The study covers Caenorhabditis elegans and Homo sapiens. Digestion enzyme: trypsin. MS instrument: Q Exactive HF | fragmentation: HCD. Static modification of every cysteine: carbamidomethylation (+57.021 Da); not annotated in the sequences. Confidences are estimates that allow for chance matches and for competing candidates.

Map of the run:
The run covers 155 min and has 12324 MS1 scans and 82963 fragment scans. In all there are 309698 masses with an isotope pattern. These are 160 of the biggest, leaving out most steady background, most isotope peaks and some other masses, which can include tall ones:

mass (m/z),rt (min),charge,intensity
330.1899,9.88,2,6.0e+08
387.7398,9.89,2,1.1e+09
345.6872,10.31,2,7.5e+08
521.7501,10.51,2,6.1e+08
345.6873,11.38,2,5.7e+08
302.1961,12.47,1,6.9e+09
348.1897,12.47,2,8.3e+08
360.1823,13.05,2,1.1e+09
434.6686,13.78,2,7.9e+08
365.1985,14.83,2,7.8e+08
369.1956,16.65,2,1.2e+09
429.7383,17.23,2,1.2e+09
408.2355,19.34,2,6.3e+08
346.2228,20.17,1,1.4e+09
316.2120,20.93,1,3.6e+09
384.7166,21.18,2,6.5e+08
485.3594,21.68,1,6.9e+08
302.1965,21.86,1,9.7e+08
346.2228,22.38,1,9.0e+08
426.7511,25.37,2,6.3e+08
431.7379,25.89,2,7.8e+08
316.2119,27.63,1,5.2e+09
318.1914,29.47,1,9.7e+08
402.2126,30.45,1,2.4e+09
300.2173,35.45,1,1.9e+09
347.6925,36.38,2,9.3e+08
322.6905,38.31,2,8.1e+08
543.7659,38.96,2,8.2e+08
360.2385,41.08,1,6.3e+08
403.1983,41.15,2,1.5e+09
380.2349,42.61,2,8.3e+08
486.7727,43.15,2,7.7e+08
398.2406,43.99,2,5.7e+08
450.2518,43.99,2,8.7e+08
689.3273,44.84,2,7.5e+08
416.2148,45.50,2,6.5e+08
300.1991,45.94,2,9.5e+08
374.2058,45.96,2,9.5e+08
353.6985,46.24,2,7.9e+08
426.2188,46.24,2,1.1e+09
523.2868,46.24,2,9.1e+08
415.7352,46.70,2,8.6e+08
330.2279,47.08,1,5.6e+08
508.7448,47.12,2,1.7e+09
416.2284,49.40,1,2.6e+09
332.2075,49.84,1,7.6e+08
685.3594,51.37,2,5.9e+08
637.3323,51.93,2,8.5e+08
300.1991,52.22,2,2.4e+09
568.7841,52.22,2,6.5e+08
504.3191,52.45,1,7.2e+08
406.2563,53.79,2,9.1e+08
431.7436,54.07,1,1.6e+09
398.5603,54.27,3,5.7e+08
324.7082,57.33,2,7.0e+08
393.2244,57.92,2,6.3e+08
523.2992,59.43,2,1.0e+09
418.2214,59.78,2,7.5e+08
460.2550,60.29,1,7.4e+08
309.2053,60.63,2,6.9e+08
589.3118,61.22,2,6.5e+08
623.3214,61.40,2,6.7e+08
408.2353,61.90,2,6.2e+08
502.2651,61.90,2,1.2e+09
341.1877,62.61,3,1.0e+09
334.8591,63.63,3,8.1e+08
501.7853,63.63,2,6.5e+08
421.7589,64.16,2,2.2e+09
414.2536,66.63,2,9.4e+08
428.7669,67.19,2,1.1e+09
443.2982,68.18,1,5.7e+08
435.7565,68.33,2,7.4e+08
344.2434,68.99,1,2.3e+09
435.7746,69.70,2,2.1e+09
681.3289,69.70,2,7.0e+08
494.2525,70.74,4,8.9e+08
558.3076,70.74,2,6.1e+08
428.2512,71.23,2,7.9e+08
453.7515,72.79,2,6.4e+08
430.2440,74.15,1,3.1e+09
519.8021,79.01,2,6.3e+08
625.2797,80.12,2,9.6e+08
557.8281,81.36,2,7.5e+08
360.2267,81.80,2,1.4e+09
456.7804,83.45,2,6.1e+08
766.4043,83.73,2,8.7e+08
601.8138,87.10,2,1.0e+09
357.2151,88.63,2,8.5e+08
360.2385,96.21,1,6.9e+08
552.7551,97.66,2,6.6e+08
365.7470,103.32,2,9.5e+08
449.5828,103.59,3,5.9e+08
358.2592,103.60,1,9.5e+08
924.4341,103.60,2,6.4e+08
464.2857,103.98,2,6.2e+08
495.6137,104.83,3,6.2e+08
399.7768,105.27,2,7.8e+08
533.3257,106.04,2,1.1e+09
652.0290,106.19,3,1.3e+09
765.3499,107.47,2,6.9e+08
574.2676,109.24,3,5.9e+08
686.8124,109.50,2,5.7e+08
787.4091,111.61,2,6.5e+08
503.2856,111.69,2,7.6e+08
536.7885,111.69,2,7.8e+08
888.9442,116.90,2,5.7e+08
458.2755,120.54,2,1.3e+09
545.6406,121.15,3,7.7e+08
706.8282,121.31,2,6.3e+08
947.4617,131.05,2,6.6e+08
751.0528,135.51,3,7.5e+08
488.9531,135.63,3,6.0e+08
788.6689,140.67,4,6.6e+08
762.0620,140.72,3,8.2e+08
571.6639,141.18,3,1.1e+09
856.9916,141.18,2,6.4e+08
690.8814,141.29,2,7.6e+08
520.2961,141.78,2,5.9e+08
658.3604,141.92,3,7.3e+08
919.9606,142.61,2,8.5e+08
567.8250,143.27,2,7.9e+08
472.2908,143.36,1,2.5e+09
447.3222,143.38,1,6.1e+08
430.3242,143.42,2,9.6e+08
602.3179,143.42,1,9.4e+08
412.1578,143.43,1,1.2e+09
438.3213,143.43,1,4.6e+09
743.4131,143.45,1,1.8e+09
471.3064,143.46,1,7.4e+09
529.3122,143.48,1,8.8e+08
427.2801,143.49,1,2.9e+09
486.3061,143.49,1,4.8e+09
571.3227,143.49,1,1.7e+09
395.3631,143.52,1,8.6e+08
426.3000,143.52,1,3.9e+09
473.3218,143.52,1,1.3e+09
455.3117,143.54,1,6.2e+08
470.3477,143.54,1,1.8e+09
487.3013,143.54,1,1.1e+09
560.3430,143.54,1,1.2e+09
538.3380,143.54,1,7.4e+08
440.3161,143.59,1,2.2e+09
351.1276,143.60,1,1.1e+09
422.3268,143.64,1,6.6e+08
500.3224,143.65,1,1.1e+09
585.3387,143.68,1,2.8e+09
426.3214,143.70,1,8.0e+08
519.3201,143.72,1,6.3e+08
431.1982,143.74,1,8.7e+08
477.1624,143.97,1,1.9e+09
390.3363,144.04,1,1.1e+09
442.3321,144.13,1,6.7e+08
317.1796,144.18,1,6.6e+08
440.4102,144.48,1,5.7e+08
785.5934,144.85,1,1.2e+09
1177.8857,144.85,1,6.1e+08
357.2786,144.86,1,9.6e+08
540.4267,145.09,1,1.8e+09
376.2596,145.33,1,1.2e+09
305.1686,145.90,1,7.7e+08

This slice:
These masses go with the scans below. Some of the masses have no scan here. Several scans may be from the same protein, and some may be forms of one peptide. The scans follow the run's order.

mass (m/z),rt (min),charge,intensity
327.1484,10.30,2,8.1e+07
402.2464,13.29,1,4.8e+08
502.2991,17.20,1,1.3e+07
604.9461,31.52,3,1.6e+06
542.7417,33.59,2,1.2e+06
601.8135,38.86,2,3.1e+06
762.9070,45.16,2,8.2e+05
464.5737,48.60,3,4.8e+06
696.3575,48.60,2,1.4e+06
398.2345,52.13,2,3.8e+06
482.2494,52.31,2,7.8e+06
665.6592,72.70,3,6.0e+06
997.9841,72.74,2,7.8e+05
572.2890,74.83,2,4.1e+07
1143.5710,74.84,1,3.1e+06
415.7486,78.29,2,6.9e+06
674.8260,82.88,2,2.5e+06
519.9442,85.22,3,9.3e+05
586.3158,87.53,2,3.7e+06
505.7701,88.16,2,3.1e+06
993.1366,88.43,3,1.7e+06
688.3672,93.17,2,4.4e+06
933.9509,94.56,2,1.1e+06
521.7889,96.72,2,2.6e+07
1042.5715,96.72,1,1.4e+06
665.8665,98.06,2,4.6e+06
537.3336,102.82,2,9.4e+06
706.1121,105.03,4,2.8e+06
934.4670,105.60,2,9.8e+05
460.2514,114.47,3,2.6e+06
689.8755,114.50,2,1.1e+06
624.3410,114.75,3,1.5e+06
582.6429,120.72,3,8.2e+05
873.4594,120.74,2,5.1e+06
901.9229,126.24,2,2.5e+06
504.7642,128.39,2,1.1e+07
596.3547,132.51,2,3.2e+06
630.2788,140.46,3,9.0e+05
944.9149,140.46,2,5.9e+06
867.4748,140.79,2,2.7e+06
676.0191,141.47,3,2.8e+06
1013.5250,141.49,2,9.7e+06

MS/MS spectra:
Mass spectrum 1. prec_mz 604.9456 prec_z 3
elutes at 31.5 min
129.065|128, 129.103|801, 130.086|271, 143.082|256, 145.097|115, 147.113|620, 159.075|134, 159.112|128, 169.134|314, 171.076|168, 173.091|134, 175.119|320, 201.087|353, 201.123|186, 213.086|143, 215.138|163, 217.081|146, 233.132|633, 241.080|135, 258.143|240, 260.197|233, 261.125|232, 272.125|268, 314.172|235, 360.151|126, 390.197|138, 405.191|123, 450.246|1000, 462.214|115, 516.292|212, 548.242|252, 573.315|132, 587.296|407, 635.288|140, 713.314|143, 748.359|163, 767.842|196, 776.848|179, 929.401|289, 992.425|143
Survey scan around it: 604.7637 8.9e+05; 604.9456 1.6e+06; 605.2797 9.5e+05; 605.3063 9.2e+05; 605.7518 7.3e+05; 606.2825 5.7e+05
Match: M[Oxidation]LSAGGHTLTDGGHGEEK (0.90)
Fragment assignments:
ion	m/z
y1-H2O	129.10
y1-NH3	130.09
y1	147.11
a2	233.13
y2-H2O	258.14
b2	261.13
y3	405.19
y4	462.21
y7	713.31
y16-H2O++	767.84
y16++	776.85
y9	929.40

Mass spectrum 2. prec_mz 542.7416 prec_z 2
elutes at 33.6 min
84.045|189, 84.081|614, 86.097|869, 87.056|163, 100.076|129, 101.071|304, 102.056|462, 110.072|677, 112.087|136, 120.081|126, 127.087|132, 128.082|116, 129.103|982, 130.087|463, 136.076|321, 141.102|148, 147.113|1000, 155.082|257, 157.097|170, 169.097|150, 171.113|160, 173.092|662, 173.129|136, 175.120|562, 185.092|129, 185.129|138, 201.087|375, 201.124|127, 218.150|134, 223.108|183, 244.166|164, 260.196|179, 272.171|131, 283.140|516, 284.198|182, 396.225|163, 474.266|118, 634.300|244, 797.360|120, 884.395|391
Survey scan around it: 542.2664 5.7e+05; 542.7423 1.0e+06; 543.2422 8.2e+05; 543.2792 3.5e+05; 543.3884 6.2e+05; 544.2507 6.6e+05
Match: AESYCEAVR (0.99)
Fragment assignments:
ion	m/z
E-H2O immonium	84.05
E immonium	102.06
R-NH3 immonium	112.09
Y immonium	136.08
a2	173.09
y1	175.12
b2	201.09
y4	474.27
y5	634.30
y6	797.36
y7	884.40

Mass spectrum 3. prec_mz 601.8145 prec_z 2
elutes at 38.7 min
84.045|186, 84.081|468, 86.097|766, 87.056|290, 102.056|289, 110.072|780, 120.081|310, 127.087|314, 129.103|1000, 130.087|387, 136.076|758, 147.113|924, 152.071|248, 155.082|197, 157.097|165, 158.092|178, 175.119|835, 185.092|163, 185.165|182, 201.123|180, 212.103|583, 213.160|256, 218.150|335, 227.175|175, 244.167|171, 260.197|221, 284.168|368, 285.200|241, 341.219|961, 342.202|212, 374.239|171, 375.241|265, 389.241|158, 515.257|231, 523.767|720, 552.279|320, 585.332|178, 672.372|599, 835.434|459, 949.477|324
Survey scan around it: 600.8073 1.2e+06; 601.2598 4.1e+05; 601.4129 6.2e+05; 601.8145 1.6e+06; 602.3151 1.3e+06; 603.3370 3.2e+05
Match: VGPNYSSTLHK (0.99)
Fragment assignments:
ion	m/z
K-NH3 immonium	84.08
L/I immonium	86.10
N immonium	87.06
H immonium	110.07
int GP-CO	127.09
a2	129.10
y1-NH3	130.09
Y immonium	136.08
y1	147.11
int GP	155.08
b2	157.10
int PN	212.10
y2	284.17
y9-NH3++	515.26
y9++	523.77
y10++	552.28
y5	585.33
y6	672.37
y7	835.43
y8	949.48

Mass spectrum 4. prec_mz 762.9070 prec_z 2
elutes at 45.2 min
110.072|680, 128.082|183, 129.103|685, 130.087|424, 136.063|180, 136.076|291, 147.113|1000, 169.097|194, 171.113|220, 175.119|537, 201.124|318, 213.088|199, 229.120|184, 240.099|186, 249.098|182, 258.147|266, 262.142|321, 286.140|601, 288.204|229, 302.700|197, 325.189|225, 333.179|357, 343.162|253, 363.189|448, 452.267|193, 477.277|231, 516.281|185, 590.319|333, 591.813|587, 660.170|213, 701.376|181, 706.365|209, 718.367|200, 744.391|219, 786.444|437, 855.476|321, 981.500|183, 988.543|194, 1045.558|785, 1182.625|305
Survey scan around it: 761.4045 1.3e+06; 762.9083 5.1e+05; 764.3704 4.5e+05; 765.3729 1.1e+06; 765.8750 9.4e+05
Match: LTQHGTTPVSGLGEK (0.99)
Fragment assignments:
ion	m/z
H immonium	110.07
y1-H2O	129.10
y1-NH3	130.09
y1	147.11
int GL	171.11
y2-H2O	258.15
b3-H2O	325.19
y3	333.18
y6	590.32
y12++	591.81
y14++	706.37
y8	786.44
y10	988.54
y11	1045.56
y12	1182.63

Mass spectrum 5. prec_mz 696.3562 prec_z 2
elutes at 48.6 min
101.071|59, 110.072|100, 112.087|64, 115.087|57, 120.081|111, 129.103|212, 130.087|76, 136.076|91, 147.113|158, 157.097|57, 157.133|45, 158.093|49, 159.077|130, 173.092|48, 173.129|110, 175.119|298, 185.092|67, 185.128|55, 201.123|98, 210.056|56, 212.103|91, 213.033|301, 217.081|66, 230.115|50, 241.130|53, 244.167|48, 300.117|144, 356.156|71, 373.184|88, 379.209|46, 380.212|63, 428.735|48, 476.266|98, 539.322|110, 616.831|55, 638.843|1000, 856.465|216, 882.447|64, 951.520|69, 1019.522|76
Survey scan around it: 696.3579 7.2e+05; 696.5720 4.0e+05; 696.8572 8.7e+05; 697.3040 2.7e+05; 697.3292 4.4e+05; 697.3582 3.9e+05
Match: DTRYPGASGVNVR (0.99)
Fragment assignments:
ion	m/z
R-NH3 immonium	112.09
int GV-CO	129.10
Y immonium	136.08
int GV	157.10
y1-NH3	158.09
int AS	159.08
y1	175.12
b2	217.08
b3-NH3	356.16
b3	373.18
y8++	380.21
y9++	428.74
y12++	638.84
y9	856.47
y10	1019.52

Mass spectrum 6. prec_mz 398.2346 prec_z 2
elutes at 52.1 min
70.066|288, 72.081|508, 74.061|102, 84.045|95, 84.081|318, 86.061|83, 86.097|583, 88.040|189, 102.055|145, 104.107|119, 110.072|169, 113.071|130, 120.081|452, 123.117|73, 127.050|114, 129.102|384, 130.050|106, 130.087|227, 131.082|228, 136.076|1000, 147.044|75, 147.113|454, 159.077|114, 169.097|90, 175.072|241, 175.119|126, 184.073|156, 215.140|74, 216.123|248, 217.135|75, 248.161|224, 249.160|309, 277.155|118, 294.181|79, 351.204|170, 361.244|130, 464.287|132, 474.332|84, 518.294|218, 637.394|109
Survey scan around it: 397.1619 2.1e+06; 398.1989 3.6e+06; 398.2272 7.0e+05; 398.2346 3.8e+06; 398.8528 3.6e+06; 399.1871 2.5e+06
Match: GTYLLTK (0.90)
Fragment assignments:
ion	m/z
T immonium	74.06
K-NH3 immonium	84.08
L/I immonium	86.10
y1-H2O	129.10
y1-NH3	130.09
a2	131.08
Y immonium	136.08
y1	147.11
b2	159.08
y2	248.16
y3	361.24
y4	474.33
y5	637.39

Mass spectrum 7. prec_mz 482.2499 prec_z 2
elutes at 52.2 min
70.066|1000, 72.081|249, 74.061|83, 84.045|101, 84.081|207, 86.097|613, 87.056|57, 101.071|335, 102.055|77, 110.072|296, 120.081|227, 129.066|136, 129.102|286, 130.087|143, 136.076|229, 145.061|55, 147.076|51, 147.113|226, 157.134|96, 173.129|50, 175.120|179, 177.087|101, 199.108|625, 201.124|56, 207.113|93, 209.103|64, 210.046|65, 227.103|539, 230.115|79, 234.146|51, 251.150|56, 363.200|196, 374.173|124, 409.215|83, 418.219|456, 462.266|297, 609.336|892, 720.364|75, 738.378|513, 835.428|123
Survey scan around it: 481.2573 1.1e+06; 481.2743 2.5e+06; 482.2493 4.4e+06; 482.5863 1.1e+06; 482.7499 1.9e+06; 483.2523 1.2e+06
Match: GAPEFVSTR (0.99)
Fragment assignments:
ion	m/z
P immonium	70.07
V immonium	72.08
T immonium	74.06
E-H2O immonium	84.05
a2	101.07
E immonium	102.06
F immonium	120.08
b2	129.07
y1	175.12
int PE-CO	199.11
int PE	227.10
y3	363.20
int PEF	374.17
y7-H2O++	409.22
y7++	418.22
y4	462.27
y5	609.34
y6-H2O	720.36
y6	738.38
y7	835.43

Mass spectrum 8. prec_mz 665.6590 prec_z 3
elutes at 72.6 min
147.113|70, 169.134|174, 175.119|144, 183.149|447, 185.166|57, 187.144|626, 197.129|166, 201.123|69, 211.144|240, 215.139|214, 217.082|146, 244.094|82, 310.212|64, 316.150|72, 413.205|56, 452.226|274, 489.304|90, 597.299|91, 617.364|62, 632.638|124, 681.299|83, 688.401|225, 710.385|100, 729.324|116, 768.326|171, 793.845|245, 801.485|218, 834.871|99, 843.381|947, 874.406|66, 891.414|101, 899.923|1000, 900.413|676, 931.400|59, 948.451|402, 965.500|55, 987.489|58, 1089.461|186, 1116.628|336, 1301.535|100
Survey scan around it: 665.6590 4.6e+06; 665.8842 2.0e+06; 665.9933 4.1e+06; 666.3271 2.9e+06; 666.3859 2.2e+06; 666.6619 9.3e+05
Match: VPLVERPDGTYSNDYNR (0.99)
Fragment assignments:
ion	m/z
a2	169.13
y1	175.12
int PL-CO	183.15
b2	197.13
int PL	211.14
b3	310.21
y3	452.23
y16+++	632.64
y5	681.30
y12++	729.32
y6	768.33
y13++	793.85
y14-NH3++	834.87
y14++	843.38
y15-NH3++	891.41
y15++	899.92
y7	931.40
y16++	948.45
y9	1089.46
y11	1301.54

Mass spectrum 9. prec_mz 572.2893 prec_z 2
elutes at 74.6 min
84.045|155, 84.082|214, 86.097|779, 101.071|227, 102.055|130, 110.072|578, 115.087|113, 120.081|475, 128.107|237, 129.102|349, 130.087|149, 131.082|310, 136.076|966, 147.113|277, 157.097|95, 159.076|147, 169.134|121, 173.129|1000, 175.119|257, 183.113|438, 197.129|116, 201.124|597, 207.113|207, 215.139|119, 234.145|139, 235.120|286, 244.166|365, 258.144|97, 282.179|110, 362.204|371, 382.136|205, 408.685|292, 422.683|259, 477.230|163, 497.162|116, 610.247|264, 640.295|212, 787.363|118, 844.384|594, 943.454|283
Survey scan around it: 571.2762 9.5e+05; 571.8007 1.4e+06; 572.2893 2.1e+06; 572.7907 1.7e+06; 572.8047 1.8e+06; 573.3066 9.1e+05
Match: VTVGFYN[Deamidated]GASK (0.99)
Fragment assignments:
ion	m/z
K-NH3 immonium	84.08
F immonium	120.08
y1-H2O	129.10
y1-NH3	130.09
int AS-CO	131.08
Y immonium	136.08
y1	147.11
int VG	157.10
int AS	159.08
a2	173.13
b2-H2O	183.11
b2	201.12
y2	234.15
int TVG	258.14
b3-H2O	282.18
y4	362.20
y5	477.23
y6	640.30
y7	787.36
y8	844.38
y9	943.45

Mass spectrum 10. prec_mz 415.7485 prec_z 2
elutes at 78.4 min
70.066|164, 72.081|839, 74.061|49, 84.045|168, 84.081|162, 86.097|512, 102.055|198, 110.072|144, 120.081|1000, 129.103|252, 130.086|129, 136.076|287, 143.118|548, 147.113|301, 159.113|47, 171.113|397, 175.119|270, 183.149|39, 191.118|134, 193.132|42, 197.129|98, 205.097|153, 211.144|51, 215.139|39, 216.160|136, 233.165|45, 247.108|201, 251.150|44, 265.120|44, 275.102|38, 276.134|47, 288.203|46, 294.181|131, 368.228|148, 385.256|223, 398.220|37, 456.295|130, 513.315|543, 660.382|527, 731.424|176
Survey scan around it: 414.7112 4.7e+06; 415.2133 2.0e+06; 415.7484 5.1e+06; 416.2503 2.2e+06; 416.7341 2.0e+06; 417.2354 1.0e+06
Match: VAFGAPLR (0.99)
Fragment assignments:
ion	m/z
P immonium	70.07
V immonium	72.08
L/I immonium	86.10
F immonium	120.08
a2	143.12
b2	171.11
y1	175.12
int PL-CO	183.15
int FG	205.10
int PL	211.14
int AFG	276.13
y2	288.20
y3-NH3	368.23
y3	385.26
y4	456.30
y5	513.32
y6	660.38
y7	731.42

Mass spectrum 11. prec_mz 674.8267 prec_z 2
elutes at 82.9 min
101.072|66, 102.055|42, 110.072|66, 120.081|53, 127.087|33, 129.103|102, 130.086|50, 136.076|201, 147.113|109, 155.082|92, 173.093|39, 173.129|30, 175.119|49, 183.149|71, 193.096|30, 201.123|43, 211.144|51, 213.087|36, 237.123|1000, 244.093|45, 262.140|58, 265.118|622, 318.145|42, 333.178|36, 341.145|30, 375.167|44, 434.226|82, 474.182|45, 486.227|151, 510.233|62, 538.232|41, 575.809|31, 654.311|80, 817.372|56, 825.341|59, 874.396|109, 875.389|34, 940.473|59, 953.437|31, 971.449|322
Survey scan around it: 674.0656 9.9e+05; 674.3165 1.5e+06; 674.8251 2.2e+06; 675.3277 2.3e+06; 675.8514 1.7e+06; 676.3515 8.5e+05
Match: TYLPGYGYTADK (0.99)
Fragment assignments:
ion	m/z
int PG-CO	127.09
y1-H2O	129.10
y1-NH3	130.09
Y immonium	136.08
y1	147.11
int PG	155.08
int TA	173.09
int LP-CO	183.15
int LP	211.14
a2	237.12
y2	262.14
b2	265.12
int PGY	318.15
y3	333.18
int PGYG	375.17
y4	434.23
y9++	486.23
int PGYGY	538.23
y6	654.31
y7	817.37
y8	874.40
y9-H2O	953.44
y9	971.45

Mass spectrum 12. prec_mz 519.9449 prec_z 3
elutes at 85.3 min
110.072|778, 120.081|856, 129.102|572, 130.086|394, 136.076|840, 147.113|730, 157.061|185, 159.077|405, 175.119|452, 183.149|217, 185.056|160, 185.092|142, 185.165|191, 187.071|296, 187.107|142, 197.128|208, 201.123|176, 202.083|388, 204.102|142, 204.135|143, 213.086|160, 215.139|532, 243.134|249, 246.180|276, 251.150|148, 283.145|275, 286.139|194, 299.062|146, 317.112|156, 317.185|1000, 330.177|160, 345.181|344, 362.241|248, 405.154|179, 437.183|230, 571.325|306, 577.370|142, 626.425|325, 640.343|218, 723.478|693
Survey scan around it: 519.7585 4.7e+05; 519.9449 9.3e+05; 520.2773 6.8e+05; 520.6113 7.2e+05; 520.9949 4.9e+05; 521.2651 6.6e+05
Match: YFQALVQHPEVAR (0.60)
Fragment assignments:
ion	m/z
H immonium	110.07
F immonium	120.08
Y immonium	136.08
y1	175.12
a2	283.15
y5	571.33

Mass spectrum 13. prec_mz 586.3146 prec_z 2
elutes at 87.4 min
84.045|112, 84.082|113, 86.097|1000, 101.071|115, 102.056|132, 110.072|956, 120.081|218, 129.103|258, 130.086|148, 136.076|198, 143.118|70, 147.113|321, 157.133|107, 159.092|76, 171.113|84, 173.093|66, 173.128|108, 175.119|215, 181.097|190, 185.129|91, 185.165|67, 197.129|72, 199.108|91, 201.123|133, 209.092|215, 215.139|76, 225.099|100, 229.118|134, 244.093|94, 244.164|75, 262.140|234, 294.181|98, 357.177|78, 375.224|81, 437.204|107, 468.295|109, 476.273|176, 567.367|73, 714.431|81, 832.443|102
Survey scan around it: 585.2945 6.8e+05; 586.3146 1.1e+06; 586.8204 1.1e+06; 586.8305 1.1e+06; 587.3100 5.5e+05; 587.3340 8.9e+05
Match: EPLDQITIDK (0.99)
Fragment assignments:
ion	m/z
E-H2O immonium	84.05
K-NH3 immonium	84.08
L/I immonium	86.10
Q immonium	101.07
a1	102.06
y1-H2O	129.10
y1-NH3	130.09
y1	147.11
a2	199.11
b2-H2O	209.09
y2	262.14
int LDQ	357.18
y3	375.22
b4-H2O	437.20
y4	476.27
y7	832.44

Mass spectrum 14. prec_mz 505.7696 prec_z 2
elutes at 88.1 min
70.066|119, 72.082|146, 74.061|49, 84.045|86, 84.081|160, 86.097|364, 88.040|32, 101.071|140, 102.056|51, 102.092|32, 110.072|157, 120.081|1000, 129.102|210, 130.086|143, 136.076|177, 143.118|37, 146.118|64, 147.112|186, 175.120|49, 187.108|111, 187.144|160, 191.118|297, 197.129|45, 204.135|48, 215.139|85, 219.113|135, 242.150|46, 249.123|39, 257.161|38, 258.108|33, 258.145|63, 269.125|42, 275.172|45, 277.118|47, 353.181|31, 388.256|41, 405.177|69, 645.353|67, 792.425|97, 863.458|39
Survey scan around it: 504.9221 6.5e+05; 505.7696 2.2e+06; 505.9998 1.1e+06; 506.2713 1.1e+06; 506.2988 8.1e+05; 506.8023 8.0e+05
Match: FAFEQLQK (0.99)
Fragment assignments:
ion	m/z
E-H2O immonium	84.05
K-NH3 immonium	84.08
L/I immonium	86.10
Q immonium	101.07
E immonium	102.06
F immonium	120.08
y1-H2O	129.10
y1-NH3	130.09
y1	147.11
a2	191.12
b2	219.11
int QL	242.15
int FE-CO	249.12
y2-H2O	257.16
int EQ	258.11
y2-NH3	258.15
y2	275.17
int FE	277.12
y3	388.26
int FEQ	405.18
y5	645.35
y6	792.43
y7	863.46

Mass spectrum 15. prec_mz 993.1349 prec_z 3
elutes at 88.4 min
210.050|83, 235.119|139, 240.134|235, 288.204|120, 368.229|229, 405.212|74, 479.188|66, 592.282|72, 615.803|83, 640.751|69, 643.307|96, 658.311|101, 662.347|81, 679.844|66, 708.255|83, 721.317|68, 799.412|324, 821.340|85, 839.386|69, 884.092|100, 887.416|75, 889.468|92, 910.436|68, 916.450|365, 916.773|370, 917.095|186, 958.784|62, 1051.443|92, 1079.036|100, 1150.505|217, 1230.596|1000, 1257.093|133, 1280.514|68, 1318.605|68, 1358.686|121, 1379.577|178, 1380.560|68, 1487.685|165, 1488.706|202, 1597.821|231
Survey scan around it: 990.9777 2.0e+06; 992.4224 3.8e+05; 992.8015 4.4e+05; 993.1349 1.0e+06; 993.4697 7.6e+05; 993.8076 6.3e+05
Match: NDPHDEIESENVPAAKPEDNISASELR at M+1 (0.90)
Fragment assignments:
ion	m/z
int PH	235.12
int PAA	240.13
y2	288.20
int PAAK	368.23
int PHDE	479.19
y11++	615.80
b11++	640.75
y6	662.35
y12++	679.84
b6	708.26
int PHDEIE	721.32
y15++	799.41
b7	821.34
y24+++	884.09
y8	889.47
y11	1230.60
y23++	1257.09
b11	1280.51
y12	1358.69
b12	1379.58
y15	1597.82

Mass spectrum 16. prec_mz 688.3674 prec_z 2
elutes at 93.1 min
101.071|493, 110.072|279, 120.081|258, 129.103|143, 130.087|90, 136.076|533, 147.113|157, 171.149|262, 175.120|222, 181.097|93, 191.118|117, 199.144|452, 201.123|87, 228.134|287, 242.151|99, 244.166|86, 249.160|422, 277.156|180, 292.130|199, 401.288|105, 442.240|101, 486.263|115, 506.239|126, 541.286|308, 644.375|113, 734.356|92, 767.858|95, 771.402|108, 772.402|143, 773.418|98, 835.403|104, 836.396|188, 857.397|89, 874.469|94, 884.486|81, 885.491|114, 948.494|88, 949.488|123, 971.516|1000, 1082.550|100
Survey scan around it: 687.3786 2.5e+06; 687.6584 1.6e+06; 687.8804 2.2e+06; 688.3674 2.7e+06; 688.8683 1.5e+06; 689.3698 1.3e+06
Match: IYQPTEQDILR (0.99)
Fragment assignments:
ion	m/z
Q immonium	101.07
Y immonium	136.08
y1	175.12
a2	249.16
b2	277.16
int YQ	292.13
y3	401.29
y8++	486.26
y9-H2O++	541.29
y5	644.38
y6	773.42
y7	874.47
y8	971.52
y9-NH3	1082.55

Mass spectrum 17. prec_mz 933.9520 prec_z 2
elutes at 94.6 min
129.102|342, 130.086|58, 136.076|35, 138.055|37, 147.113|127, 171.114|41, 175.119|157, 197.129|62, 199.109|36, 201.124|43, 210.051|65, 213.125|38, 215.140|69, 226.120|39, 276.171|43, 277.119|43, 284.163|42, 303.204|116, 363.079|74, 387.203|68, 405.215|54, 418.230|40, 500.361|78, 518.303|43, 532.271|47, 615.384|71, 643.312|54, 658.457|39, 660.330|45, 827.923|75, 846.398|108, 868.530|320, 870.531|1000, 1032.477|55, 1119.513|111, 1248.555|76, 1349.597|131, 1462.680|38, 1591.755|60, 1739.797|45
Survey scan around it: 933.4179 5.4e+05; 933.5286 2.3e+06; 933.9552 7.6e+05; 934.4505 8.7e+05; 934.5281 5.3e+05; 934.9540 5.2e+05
Match: KFELTESWGEQNDGVK (0.99)
Fragment assignments:
ion	m/z
y1-H2O	129.10
y1-NH3	130.09
y1	147.11
b2	276.17
y3	303.20
b3-H2O	387.20
b3	405.22
y4	418.23
b4	518.30
y5	532.27
y6-NH3	643.31
y6	660.33
y8	846.40
y9	1032.48
y10	1119.51
y11	1248.56
y12	1349.60
y13	1462.68

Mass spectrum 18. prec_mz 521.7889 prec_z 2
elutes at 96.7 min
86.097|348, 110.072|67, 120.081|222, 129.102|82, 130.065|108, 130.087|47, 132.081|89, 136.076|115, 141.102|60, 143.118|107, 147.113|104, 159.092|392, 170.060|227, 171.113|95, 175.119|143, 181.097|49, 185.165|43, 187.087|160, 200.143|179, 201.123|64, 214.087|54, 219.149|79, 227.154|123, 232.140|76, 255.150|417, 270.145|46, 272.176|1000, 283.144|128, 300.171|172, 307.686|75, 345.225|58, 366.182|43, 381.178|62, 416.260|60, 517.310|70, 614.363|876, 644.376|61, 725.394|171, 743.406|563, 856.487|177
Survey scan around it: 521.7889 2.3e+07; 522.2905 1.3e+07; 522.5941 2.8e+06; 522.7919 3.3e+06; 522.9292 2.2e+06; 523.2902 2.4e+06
Match: WIEPTALGR (0.99)
Fragment assignments:
ion	m/z
L/I immonium	86.10
int LG-CO	143.12
W immonium	159.09
int LG	171.11
y1	175.12
y2	232.14
int PTA	270.15
a2	272.18
b2	300.17
y6++	307.69
y3	345.23
y4	416.26
y5	517.31
y6	614.36
y7-H2O	725.39
y7	743.41
y8	856.49

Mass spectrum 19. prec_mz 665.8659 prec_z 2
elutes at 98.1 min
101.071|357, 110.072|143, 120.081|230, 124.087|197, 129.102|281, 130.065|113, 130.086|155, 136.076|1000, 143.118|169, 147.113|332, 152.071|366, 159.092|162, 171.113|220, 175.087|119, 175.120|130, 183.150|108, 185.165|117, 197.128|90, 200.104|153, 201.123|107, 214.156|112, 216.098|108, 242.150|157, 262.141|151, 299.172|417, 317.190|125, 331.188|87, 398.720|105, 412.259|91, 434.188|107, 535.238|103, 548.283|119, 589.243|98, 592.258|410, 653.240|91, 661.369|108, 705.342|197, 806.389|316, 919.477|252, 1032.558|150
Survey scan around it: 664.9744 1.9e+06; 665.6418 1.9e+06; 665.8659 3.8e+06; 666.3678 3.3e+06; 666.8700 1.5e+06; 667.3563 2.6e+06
Match: VAQLLTIGTGDDK (0.99)
Fragment assignments:
ion	m/z
Q immonium	101.07
y1-H2O	129.10
y1-NH3	130.09
a2	143.12
y1	147.11
b2	171.11
int GTG	216.10
y2	262.14
b3	299.17
b4	412.26
y4	434.19
y5	535.24
y6	592.26
y7	705.34
y8	806.39
y9	919.48
y10	1032.56

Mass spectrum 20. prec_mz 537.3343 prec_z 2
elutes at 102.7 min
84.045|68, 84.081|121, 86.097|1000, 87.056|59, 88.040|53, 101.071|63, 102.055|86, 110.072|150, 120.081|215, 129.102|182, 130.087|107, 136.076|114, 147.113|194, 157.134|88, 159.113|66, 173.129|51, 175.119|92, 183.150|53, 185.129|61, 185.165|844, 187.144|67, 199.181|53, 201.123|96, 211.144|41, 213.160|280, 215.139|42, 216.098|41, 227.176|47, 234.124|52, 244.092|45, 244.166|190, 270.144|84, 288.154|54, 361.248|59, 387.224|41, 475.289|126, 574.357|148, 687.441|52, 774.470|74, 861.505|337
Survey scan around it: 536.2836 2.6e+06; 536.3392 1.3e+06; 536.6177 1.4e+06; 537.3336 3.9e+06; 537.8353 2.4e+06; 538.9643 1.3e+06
Match: VLSSIVNTLK (0.98)
Fragment assignments:
ion	m/z
K-NH3 immonium	84.08
L/I immonium	86.10
N immonium	87.06
y1-H2O	129.10
y1-NH3	130.09
y1	147.11
int LS-CO	173.13
a2	185.17
int TL-CO	187.14
int LS	201.12
b2	213.16
int TL	215.14
int NT	216.10
int LSS-H2O	270.14
int LSS	288.15
y3	361.25
b4	387.22
y4	475.29
y5	574.36
y6	687.44
y7	774.47
y8	861.51

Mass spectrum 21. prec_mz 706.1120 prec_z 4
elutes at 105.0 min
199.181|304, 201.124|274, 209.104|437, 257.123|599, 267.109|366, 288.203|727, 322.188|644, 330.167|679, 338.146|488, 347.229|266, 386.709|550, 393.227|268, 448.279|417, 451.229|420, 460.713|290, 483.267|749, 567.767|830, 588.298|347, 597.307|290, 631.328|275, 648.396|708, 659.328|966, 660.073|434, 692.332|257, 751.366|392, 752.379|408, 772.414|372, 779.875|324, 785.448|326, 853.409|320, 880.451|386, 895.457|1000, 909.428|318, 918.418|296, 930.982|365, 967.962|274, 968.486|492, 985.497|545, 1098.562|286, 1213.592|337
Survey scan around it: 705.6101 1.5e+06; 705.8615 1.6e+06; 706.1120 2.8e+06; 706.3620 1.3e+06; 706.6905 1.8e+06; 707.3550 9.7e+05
Match: IAHEAHILTQFGHDETSFHSITSIK at M+2 (0.99)
Fragment assignments:
ion	m/z
b3	322.19
b6++	330.17
int AHE	338.15
y3	347.23
b7++	386.71
y7++	393.23
y4	448.28
b4	451.23
b11++	631.33
y6	648.40
b6	659.33
y13++	751.37
b7	772.41
y14++	779.88
y7	785.45
y15++	853.41
y17++	967.96

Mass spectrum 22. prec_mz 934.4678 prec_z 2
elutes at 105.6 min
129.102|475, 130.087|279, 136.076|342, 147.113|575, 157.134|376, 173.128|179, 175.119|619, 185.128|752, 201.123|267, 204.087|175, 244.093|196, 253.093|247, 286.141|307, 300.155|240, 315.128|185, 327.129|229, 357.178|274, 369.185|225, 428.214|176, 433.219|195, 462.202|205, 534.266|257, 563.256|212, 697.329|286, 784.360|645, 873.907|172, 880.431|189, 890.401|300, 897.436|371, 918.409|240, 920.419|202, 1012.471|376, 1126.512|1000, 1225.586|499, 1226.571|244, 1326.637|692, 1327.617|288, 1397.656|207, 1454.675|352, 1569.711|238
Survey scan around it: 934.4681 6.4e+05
Match: IALDGATVNDISYTSNGR at M+1 (0.99)
Fragment assignments:
ion	m/z
Y immonium	136.08
a2	157.13
int TV-CO	173.13
y1	175.12
b2	185.13
int TV	201.12
int DGA	244.09
int LDG	286.14
int ALD	300.16
int ALDG	357.18
y4	433.22
y5	534.27
y6	697.33
y7	784.36
y8-NH3	880.43
y8	897.44
y9	1012.47
y10	1126.51
y11	1225.59
y12	1326.64
y13	1397.66
y14	1454.68
y15	1569.71

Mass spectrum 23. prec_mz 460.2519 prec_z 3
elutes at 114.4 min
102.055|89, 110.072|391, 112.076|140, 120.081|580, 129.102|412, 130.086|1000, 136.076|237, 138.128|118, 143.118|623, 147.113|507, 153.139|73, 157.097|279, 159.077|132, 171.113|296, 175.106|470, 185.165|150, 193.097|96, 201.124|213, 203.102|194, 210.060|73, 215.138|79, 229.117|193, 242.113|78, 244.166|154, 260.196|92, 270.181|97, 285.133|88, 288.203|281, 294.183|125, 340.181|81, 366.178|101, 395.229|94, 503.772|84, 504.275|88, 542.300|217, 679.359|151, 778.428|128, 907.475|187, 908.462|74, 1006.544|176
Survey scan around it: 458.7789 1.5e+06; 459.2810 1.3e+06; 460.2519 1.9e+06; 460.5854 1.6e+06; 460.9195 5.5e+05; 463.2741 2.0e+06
Match: TTGIVEVHFTFK (0.99)
Fragment assignments:
ion	m/z
E immonium	102.06
H immonium	110.07
F immonium	120.08
y1-H2O	129.10
y1-NH3	130.09
int GI-CO	143.12
y1	147.11
int TG	159.08
int GI	171.11
a2	175.11
int VE-CO	201.12
b2	203.10
int VE	229.12
b3-H2O	242.11
int GIV	270.18
y2	294.18
y5++	340.18
int EVH	366.18
y3	395.23
y8++	503.77
y8++ 13C	504.28
y4	542.30
y5	679.36
y6	778.43
y7	907.48
y8	1006.54

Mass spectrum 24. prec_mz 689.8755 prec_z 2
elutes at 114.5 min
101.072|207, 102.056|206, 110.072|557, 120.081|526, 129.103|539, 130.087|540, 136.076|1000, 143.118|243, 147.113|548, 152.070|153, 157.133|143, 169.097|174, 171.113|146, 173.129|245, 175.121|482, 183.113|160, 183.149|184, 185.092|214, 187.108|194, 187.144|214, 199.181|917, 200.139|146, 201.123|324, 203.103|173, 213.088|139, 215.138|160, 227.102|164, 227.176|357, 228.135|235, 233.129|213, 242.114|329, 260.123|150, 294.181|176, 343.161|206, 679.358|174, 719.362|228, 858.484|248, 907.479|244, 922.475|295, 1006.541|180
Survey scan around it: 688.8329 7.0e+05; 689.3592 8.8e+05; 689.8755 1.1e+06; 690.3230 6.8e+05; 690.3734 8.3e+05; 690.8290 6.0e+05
The same neutral mass as scan 23, at another charge and at about the same time. The peaks in common include scan 23's b2, y1, y2, y5, y7 and y8.
Match: TTGIVEVHFTFK (0.99)
Fragment assignments:
ion	m/z
E immonium	102.06
H immonium	110.07
F immonium	120.08
y1-H2O	129.10
y1-NH3	130.09
y1	147.11
b2-H2O	185.09
b2	203.10
b3-H2O	242.11
b3	260.12
y2	294.18
y5	679.36
y7	907.48
y8	1006.54

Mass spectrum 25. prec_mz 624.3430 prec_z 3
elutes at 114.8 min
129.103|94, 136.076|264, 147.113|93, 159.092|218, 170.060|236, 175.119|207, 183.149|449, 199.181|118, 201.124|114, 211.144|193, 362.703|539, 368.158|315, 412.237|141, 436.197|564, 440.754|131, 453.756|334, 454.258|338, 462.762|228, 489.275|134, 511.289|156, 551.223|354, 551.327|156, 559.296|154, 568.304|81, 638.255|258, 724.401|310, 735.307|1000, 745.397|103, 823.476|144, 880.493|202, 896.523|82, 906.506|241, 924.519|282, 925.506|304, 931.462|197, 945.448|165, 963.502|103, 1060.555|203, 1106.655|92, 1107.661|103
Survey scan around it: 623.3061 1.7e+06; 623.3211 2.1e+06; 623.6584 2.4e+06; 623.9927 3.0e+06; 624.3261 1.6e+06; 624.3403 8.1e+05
Match: ILEIGSGGVIGESVQQQR at M+1 (0.60)
Fragment assignments:
ion	m/z
y1	175.12
a2	199.18
y4	559.30
y6	745.40
y8	931.46

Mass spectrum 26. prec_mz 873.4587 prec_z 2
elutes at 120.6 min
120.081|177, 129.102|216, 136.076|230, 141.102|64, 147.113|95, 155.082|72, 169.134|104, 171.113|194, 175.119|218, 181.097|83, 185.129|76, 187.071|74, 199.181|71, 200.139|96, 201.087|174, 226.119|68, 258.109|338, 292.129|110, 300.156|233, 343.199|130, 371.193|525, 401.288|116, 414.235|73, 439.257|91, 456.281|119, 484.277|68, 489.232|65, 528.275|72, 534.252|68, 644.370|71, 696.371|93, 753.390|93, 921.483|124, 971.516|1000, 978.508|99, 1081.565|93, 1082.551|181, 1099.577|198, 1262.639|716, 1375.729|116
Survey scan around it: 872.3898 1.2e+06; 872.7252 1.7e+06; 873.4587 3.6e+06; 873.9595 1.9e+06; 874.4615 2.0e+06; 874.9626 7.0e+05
Compared with scan 16, the neutral mass is about 370.18 Da heavier. Shared peaks include that scan's y1, y3, y5 and y8.
Match: LGEAIYQPTEQDILR (0.99)
Fragment assignments:
ion	m/z
Y immonium	136.08
b2	171.11
y1	175.12
int AI	185.13
int GE	187.07
int EA	201.09
int QP	226.12
int EQ	258.11
int YQ	292.13
b3	300.16
a4	343.20
b4	371.19
y3	401.29
a5	456.28
b5	484.28
y5	644.37
y8	971.52
y9-H2O	1081.57
y9-NH3	1082.55
y9	1099.58
y10	1262.64
y11	1375.73

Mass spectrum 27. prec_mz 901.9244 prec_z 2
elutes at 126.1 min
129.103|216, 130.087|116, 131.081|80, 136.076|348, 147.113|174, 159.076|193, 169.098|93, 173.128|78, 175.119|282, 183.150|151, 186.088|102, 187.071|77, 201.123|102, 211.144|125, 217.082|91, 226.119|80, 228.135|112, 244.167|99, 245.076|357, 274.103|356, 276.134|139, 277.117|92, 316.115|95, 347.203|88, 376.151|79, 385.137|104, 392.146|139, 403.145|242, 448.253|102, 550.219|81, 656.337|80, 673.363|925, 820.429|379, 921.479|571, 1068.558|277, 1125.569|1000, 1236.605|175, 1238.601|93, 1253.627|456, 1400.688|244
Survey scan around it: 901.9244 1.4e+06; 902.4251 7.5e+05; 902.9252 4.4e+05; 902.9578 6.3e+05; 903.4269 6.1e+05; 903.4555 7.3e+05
Match: SADEFQGFTFPQTATR (0.99)
Fragment assignments:
ion	m/z
a2	131.08
b2	159.08
y1	175.12
int QG	186.09
int AD	187.07
int DE-CO	217.08
int PQ	226.12
int DE	245.08
b3	274.10
int FQ	276.13
int EF	277.12
int ADE	316.12
y3	347.20
b4-H2O	385.14
int DEF	392.15
b4	403.15
y4	448.25
b5	550.22
y6-NH3	656.34
y6	673.36
y7	820.43
y8	921.48
y9	1068.56
y10	1125.57
y11-NH3	1236.61
y11	1253.63
y12	1400.69

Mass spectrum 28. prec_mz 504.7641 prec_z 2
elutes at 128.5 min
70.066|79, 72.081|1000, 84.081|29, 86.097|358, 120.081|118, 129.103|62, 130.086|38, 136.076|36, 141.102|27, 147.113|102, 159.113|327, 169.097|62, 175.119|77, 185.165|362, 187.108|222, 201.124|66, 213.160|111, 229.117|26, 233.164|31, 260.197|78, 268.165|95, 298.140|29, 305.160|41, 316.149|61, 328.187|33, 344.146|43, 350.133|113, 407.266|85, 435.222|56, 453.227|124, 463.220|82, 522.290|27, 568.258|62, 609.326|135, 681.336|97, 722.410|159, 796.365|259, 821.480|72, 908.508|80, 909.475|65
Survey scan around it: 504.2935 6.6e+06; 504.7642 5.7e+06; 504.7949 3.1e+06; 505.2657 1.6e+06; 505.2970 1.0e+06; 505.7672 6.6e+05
Match: VLDIDMFR (0.99)
Fragment assignments:
ion	m/z
V immonium	72.08
L/I immonium	86.10
F immonium	120.08
y1	175.12
a2	185.17
int LD-CO	201.12
b2	213.16
int LD	229.12
y2-NH3	305.16
b3	328.19
int DID	344.15
y3	453.23
y4	568.26
y5	681.34
y6	796.37
Looks chimeric with: VSVLSDFIK, charge 2, m/z 504.29; its peaks: y1 147.11, b2 187.11, y2 260.20, y3 407.27, y4 522.29, y5 609.33, y6 722.41, y7 821.48, y8 908.51

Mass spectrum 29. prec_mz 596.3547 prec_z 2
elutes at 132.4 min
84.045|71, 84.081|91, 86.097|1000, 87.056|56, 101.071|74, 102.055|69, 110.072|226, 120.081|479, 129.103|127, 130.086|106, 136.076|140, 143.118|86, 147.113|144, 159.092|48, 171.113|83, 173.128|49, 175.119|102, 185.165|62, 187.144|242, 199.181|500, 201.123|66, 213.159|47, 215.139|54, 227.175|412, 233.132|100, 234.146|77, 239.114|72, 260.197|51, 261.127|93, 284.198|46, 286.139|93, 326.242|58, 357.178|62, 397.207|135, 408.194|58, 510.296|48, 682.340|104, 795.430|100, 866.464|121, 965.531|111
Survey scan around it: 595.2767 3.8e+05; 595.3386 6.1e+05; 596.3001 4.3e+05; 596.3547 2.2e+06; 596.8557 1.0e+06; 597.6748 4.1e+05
Match: LLVALGDIYSK (0.99)
Fragment assignments:
ion	m/z
K-NH3 immonium	84.08
L/I immonium	86.10
y1-H2O	129.10
y1-NH3	130.09
Y immonium	136.08
int VA-CO	143.12
y1	147.11
int VA	171.11
int LV-CO	185.17
a2	199.18
int LV	213.16
b2	227.18
y2	234.15
int LVA	284.20
int LGD	286.14
b3	326.24
int ALGD	357.18
y3	397.21
y4	510.30
y6	682.34
y7	795.43
y8	866.46
y9	965.53

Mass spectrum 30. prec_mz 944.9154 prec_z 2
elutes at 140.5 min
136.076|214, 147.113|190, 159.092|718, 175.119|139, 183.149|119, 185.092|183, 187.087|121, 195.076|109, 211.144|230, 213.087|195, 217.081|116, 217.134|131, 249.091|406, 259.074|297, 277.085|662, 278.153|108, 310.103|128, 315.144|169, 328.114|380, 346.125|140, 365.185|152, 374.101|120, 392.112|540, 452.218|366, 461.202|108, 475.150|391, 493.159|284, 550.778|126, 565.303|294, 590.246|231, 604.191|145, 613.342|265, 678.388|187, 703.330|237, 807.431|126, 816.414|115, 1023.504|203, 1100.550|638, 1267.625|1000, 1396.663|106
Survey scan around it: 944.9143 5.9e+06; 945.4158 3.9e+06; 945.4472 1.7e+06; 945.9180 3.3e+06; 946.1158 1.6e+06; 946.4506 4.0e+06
Match: M[Oxidation]EDTEPFSEELLSSMK (0.99)
Fragment assignments:
ion	m/z
y1	147.11
b2-CH4SO	213.09
int DT	217.08
a2	249.09
b2-H2O	259.07
b2	277.09
y2	278.15
b3-CH4SO	328.11
int EDT	346.13
y3	365.19
b3-H2O	374.10
b3	392.11
y4	452.22
int EPFS	461.20
b4-H2O	475.15
b4	493.16
y5	565.30
int PFSEE	590.25
b5-H2O	604.19
y6	678.39
int PFSEEL	703.33
y7	807.43
y9	1023.50
y11	1267.63
y12	1396.66

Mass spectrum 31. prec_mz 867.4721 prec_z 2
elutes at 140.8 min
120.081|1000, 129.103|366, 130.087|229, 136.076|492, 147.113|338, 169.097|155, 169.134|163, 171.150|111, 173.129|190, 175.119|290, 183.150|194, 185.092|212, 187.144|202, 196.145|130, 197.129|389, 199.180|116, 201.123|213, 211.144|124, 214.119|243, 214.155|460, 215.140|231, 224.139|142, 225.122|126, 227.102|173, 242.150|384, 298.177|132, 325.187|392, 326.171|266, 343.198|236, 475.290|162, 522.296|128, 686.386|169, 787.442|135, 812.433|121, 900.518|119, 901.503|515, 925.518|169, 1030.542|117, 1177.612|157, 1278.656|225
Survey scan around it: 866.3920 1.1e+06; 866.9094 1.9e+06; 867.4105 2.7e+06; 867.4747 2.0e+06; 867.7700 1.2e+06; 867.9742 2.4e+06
Match: QLTITFEPESIQSLK (0.99)
Fragment assignments:
ion	m/z
F immonium	120.08
y1-H2O	129.10
y1-NH3	130.09
y1	147.11
int SI-CO	173.13
int LT-CO	187.14
int LT-H2O	197.13
int SI	201.12
a2	214.16
int LT	215.14
b2-H2O	224.14
b2-NH3	225.12
int EP	227.10
b2	242.15
b3-H2O	325.19
b3-NH3	326.17
b3	343.20
y4	475.29
b6-H2O	686.39
y8	901.50
y9	1030.54
y10	1177.61
y11	1278.66

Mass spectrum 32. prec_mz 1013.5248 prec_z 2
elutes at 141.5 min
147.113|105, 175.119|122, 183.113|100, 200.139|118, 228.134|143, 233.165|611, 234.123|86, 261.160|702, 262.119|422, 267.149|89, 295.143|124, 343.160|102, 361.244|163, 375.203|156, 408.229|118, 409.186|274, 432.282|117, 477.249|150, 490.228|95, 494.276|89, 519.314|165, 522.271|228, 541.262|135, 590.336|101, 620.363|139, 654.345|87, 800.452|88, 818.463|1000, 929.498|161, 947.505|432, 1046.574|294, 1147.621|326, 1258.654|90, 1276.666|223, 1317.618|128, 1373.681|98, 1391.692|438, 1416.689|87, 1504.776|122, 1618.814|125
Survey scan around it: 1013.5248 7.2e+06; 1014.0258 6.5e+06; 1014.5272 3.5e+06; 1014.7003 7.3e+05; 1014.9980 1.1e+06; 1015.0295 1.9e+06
Match: IFFNLDETVEPTTSATLK (0.99)
Fragment assignments:
ion	m/z
y1	147.11
int NL-CO	200.14
int NL	228.13
a2	233.17
int FN-CO	234.12
b2	261.16
int FN	262.12
int FF-CO	267.15
int FF	295.14
int NLD	343.16
y3	361.24
int FNL	375.20
b3	408.23
int FFN	409.19
y4	432.28
int FNLD	490.23
a4	494.28
y5	519.31
b4	522.27
y6	620.36
y8-H2O	800.45
y8	818.46
y9-H2O	929.50
y9	947.51
y10	1046.57
y11	1147.62
y12-H2O	1258.65
y12	1276.67
y13-H2O	1373.68
y13	1391.69
y14	1504.78
y15	1618.81

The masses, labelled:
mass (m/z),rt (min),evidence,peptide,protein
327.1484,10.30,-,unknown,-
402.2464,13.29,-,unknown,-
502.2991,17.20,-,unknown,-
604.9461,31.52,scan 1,M[Oxidation]LSAGGHTLTDGGHGEEK,inx-15
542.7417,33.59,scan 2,AESYCEAVR,anp-1
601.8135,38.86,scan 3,VGPNYSSTLHK,tag-18
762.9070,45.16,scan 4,LTQHGTTPVSGLGEK,npp-8
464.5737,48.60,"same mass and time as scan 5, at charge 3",DTRYPGASGVNVR,dod-19
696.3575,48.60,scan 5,DTRYPGASGVNVR,dod-19
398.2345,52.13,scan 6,GTYLLTK,dhs-18
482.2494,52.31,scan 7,GAPEFVSTR,npp-8
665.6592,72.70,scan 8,VPLVERPDGTYSNDYNR,inx-15
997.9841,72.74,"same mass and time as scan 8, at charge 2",VPLVERPDGTYSNDYNR,inx-15
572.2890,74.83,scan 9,VTVGFYN[Deamidated]GASK,dod-19
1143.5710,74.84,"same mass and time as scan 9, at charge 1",VTVGFYN[Deamidated]GASK,dod-19
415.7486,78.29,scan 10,VAFGAPLR,anp-1
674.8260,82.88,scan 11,TYLPGYGYTADK,anp-1
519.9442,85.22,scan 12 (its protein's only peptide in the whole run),YFQALVQHPEVAR (uncertain),"snx-17, if the peptide is right (rests on one peptide)"
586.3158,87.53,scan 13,EPLDQITIDK,npp-8
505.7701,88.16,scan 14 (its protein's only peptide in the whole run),FAFEQLQK,Protein phosphatase 1 regulatory subunit 14B (Q7YX00) (rests on one peptide)
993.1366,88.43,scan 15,NDPHDEIESENVPAAKPEDNISASELR at M+1,anp-1
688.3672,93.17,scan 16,IYQPTEQDILR,goa-1
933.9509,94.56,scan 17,KFELTESWGEQNDGVK,dpf-5
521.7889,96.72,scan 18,WIEPTALGR,tag-18
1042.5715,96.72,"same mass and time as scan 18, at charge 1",WIEPTALGR,tag-18
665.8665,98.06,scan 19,VAQLLTIGTGDDK,dpf-5
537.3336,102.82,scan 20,VLSSIVNTLK,anp-1
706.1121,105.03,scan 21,IAHEAHILTQFGHDETSFHSITSIK at M+2,npp-8
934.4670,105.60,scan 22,IALDGATVNDISYTSNGR at M+1,npp-8
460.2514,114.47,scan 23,TTGIVEVHFTFK,goa-1
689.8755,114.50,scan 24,TTGIVEVHFTFK,goa-1
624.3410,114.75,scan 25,ILEIGSGGVIGESVQQQR at M+1 (uncertain),"npp-8, if the peptide is right"
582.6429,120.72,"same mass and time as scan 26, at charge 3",LGEAIYQPTEQDILR,goa-1
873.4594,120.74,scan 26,LGEAIYQPTEQDILR,goa-1
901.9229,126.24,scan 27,SADEFQGFTFPQTATR,dpf-5
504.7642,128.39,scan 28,VLDIDMFR,sars-1
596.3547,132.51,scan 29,LLVALGDIYSK,mat-3
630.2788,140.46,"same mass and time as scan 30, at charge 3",M[Oxidation]EDTEPFSEELLSSMK,goa-1
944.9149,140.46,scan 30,M[Oxidation]EDTEPFSEELLSSMK,goa-1
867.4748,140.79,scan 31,QLTITFEPESIQSLK,npp-8
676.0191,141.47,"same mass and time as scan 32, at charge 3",IFFNLDETVEPTTSATLK,anp-1
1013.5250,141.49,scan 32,IFFNLDETVEPTTSATLK,anp-1

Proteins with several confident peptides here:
- Scans 1 and 8: 2 peptides of Innexin (inx-15, O61786). These scans cover residues 308-342 of its 382 residues.
- Scans 2, 10, 11, 15, 20 and 32: 6 peptides of Aminopeptidase (anp-1, Q22317). These scans cover residues 59-85, 101-112, 174-199, 815-823 and 924-933 of its 988 residues.
- Scans 3 and 18: 2 peptides of Uncharacterized protein (tag-18, Q22508). These scans cover residues 44-54 and 168-176 of its 201 residues.
- Scans 4, 7, 13, 21, 22 and 31: 6 peptides of Nucleoporin_N domain-containing protein (npp-8, Q95Y15). These scans cover residues 38-52, 57-65, 179-196, 248-257, 294-318 and 683-697 of its 1340 residues. Scan 25 may belong here too.
- Scans 5 and 9: 2 peptides of IgGFc_binding domain-containing protein (dod-19, O61874). These scans cover residues 271-283 and 292-302 of its 406 residues.
- Scans 16, 23, 24, 26 and 30: 4 peptides of Guanine nucleotide-binding protein G(o) subunit alpha (goa-1, P51875). These scans cover residues 114-129, 163-177 and 182-193 of its 354 residues.
- Scans 17, 19 and 27: 3 peptides of acylaminoacyl-peptidase (dpf-5, Q9TYX1). These scans cover residues 109-121, 204-219 and 360-375 of its 737 residues.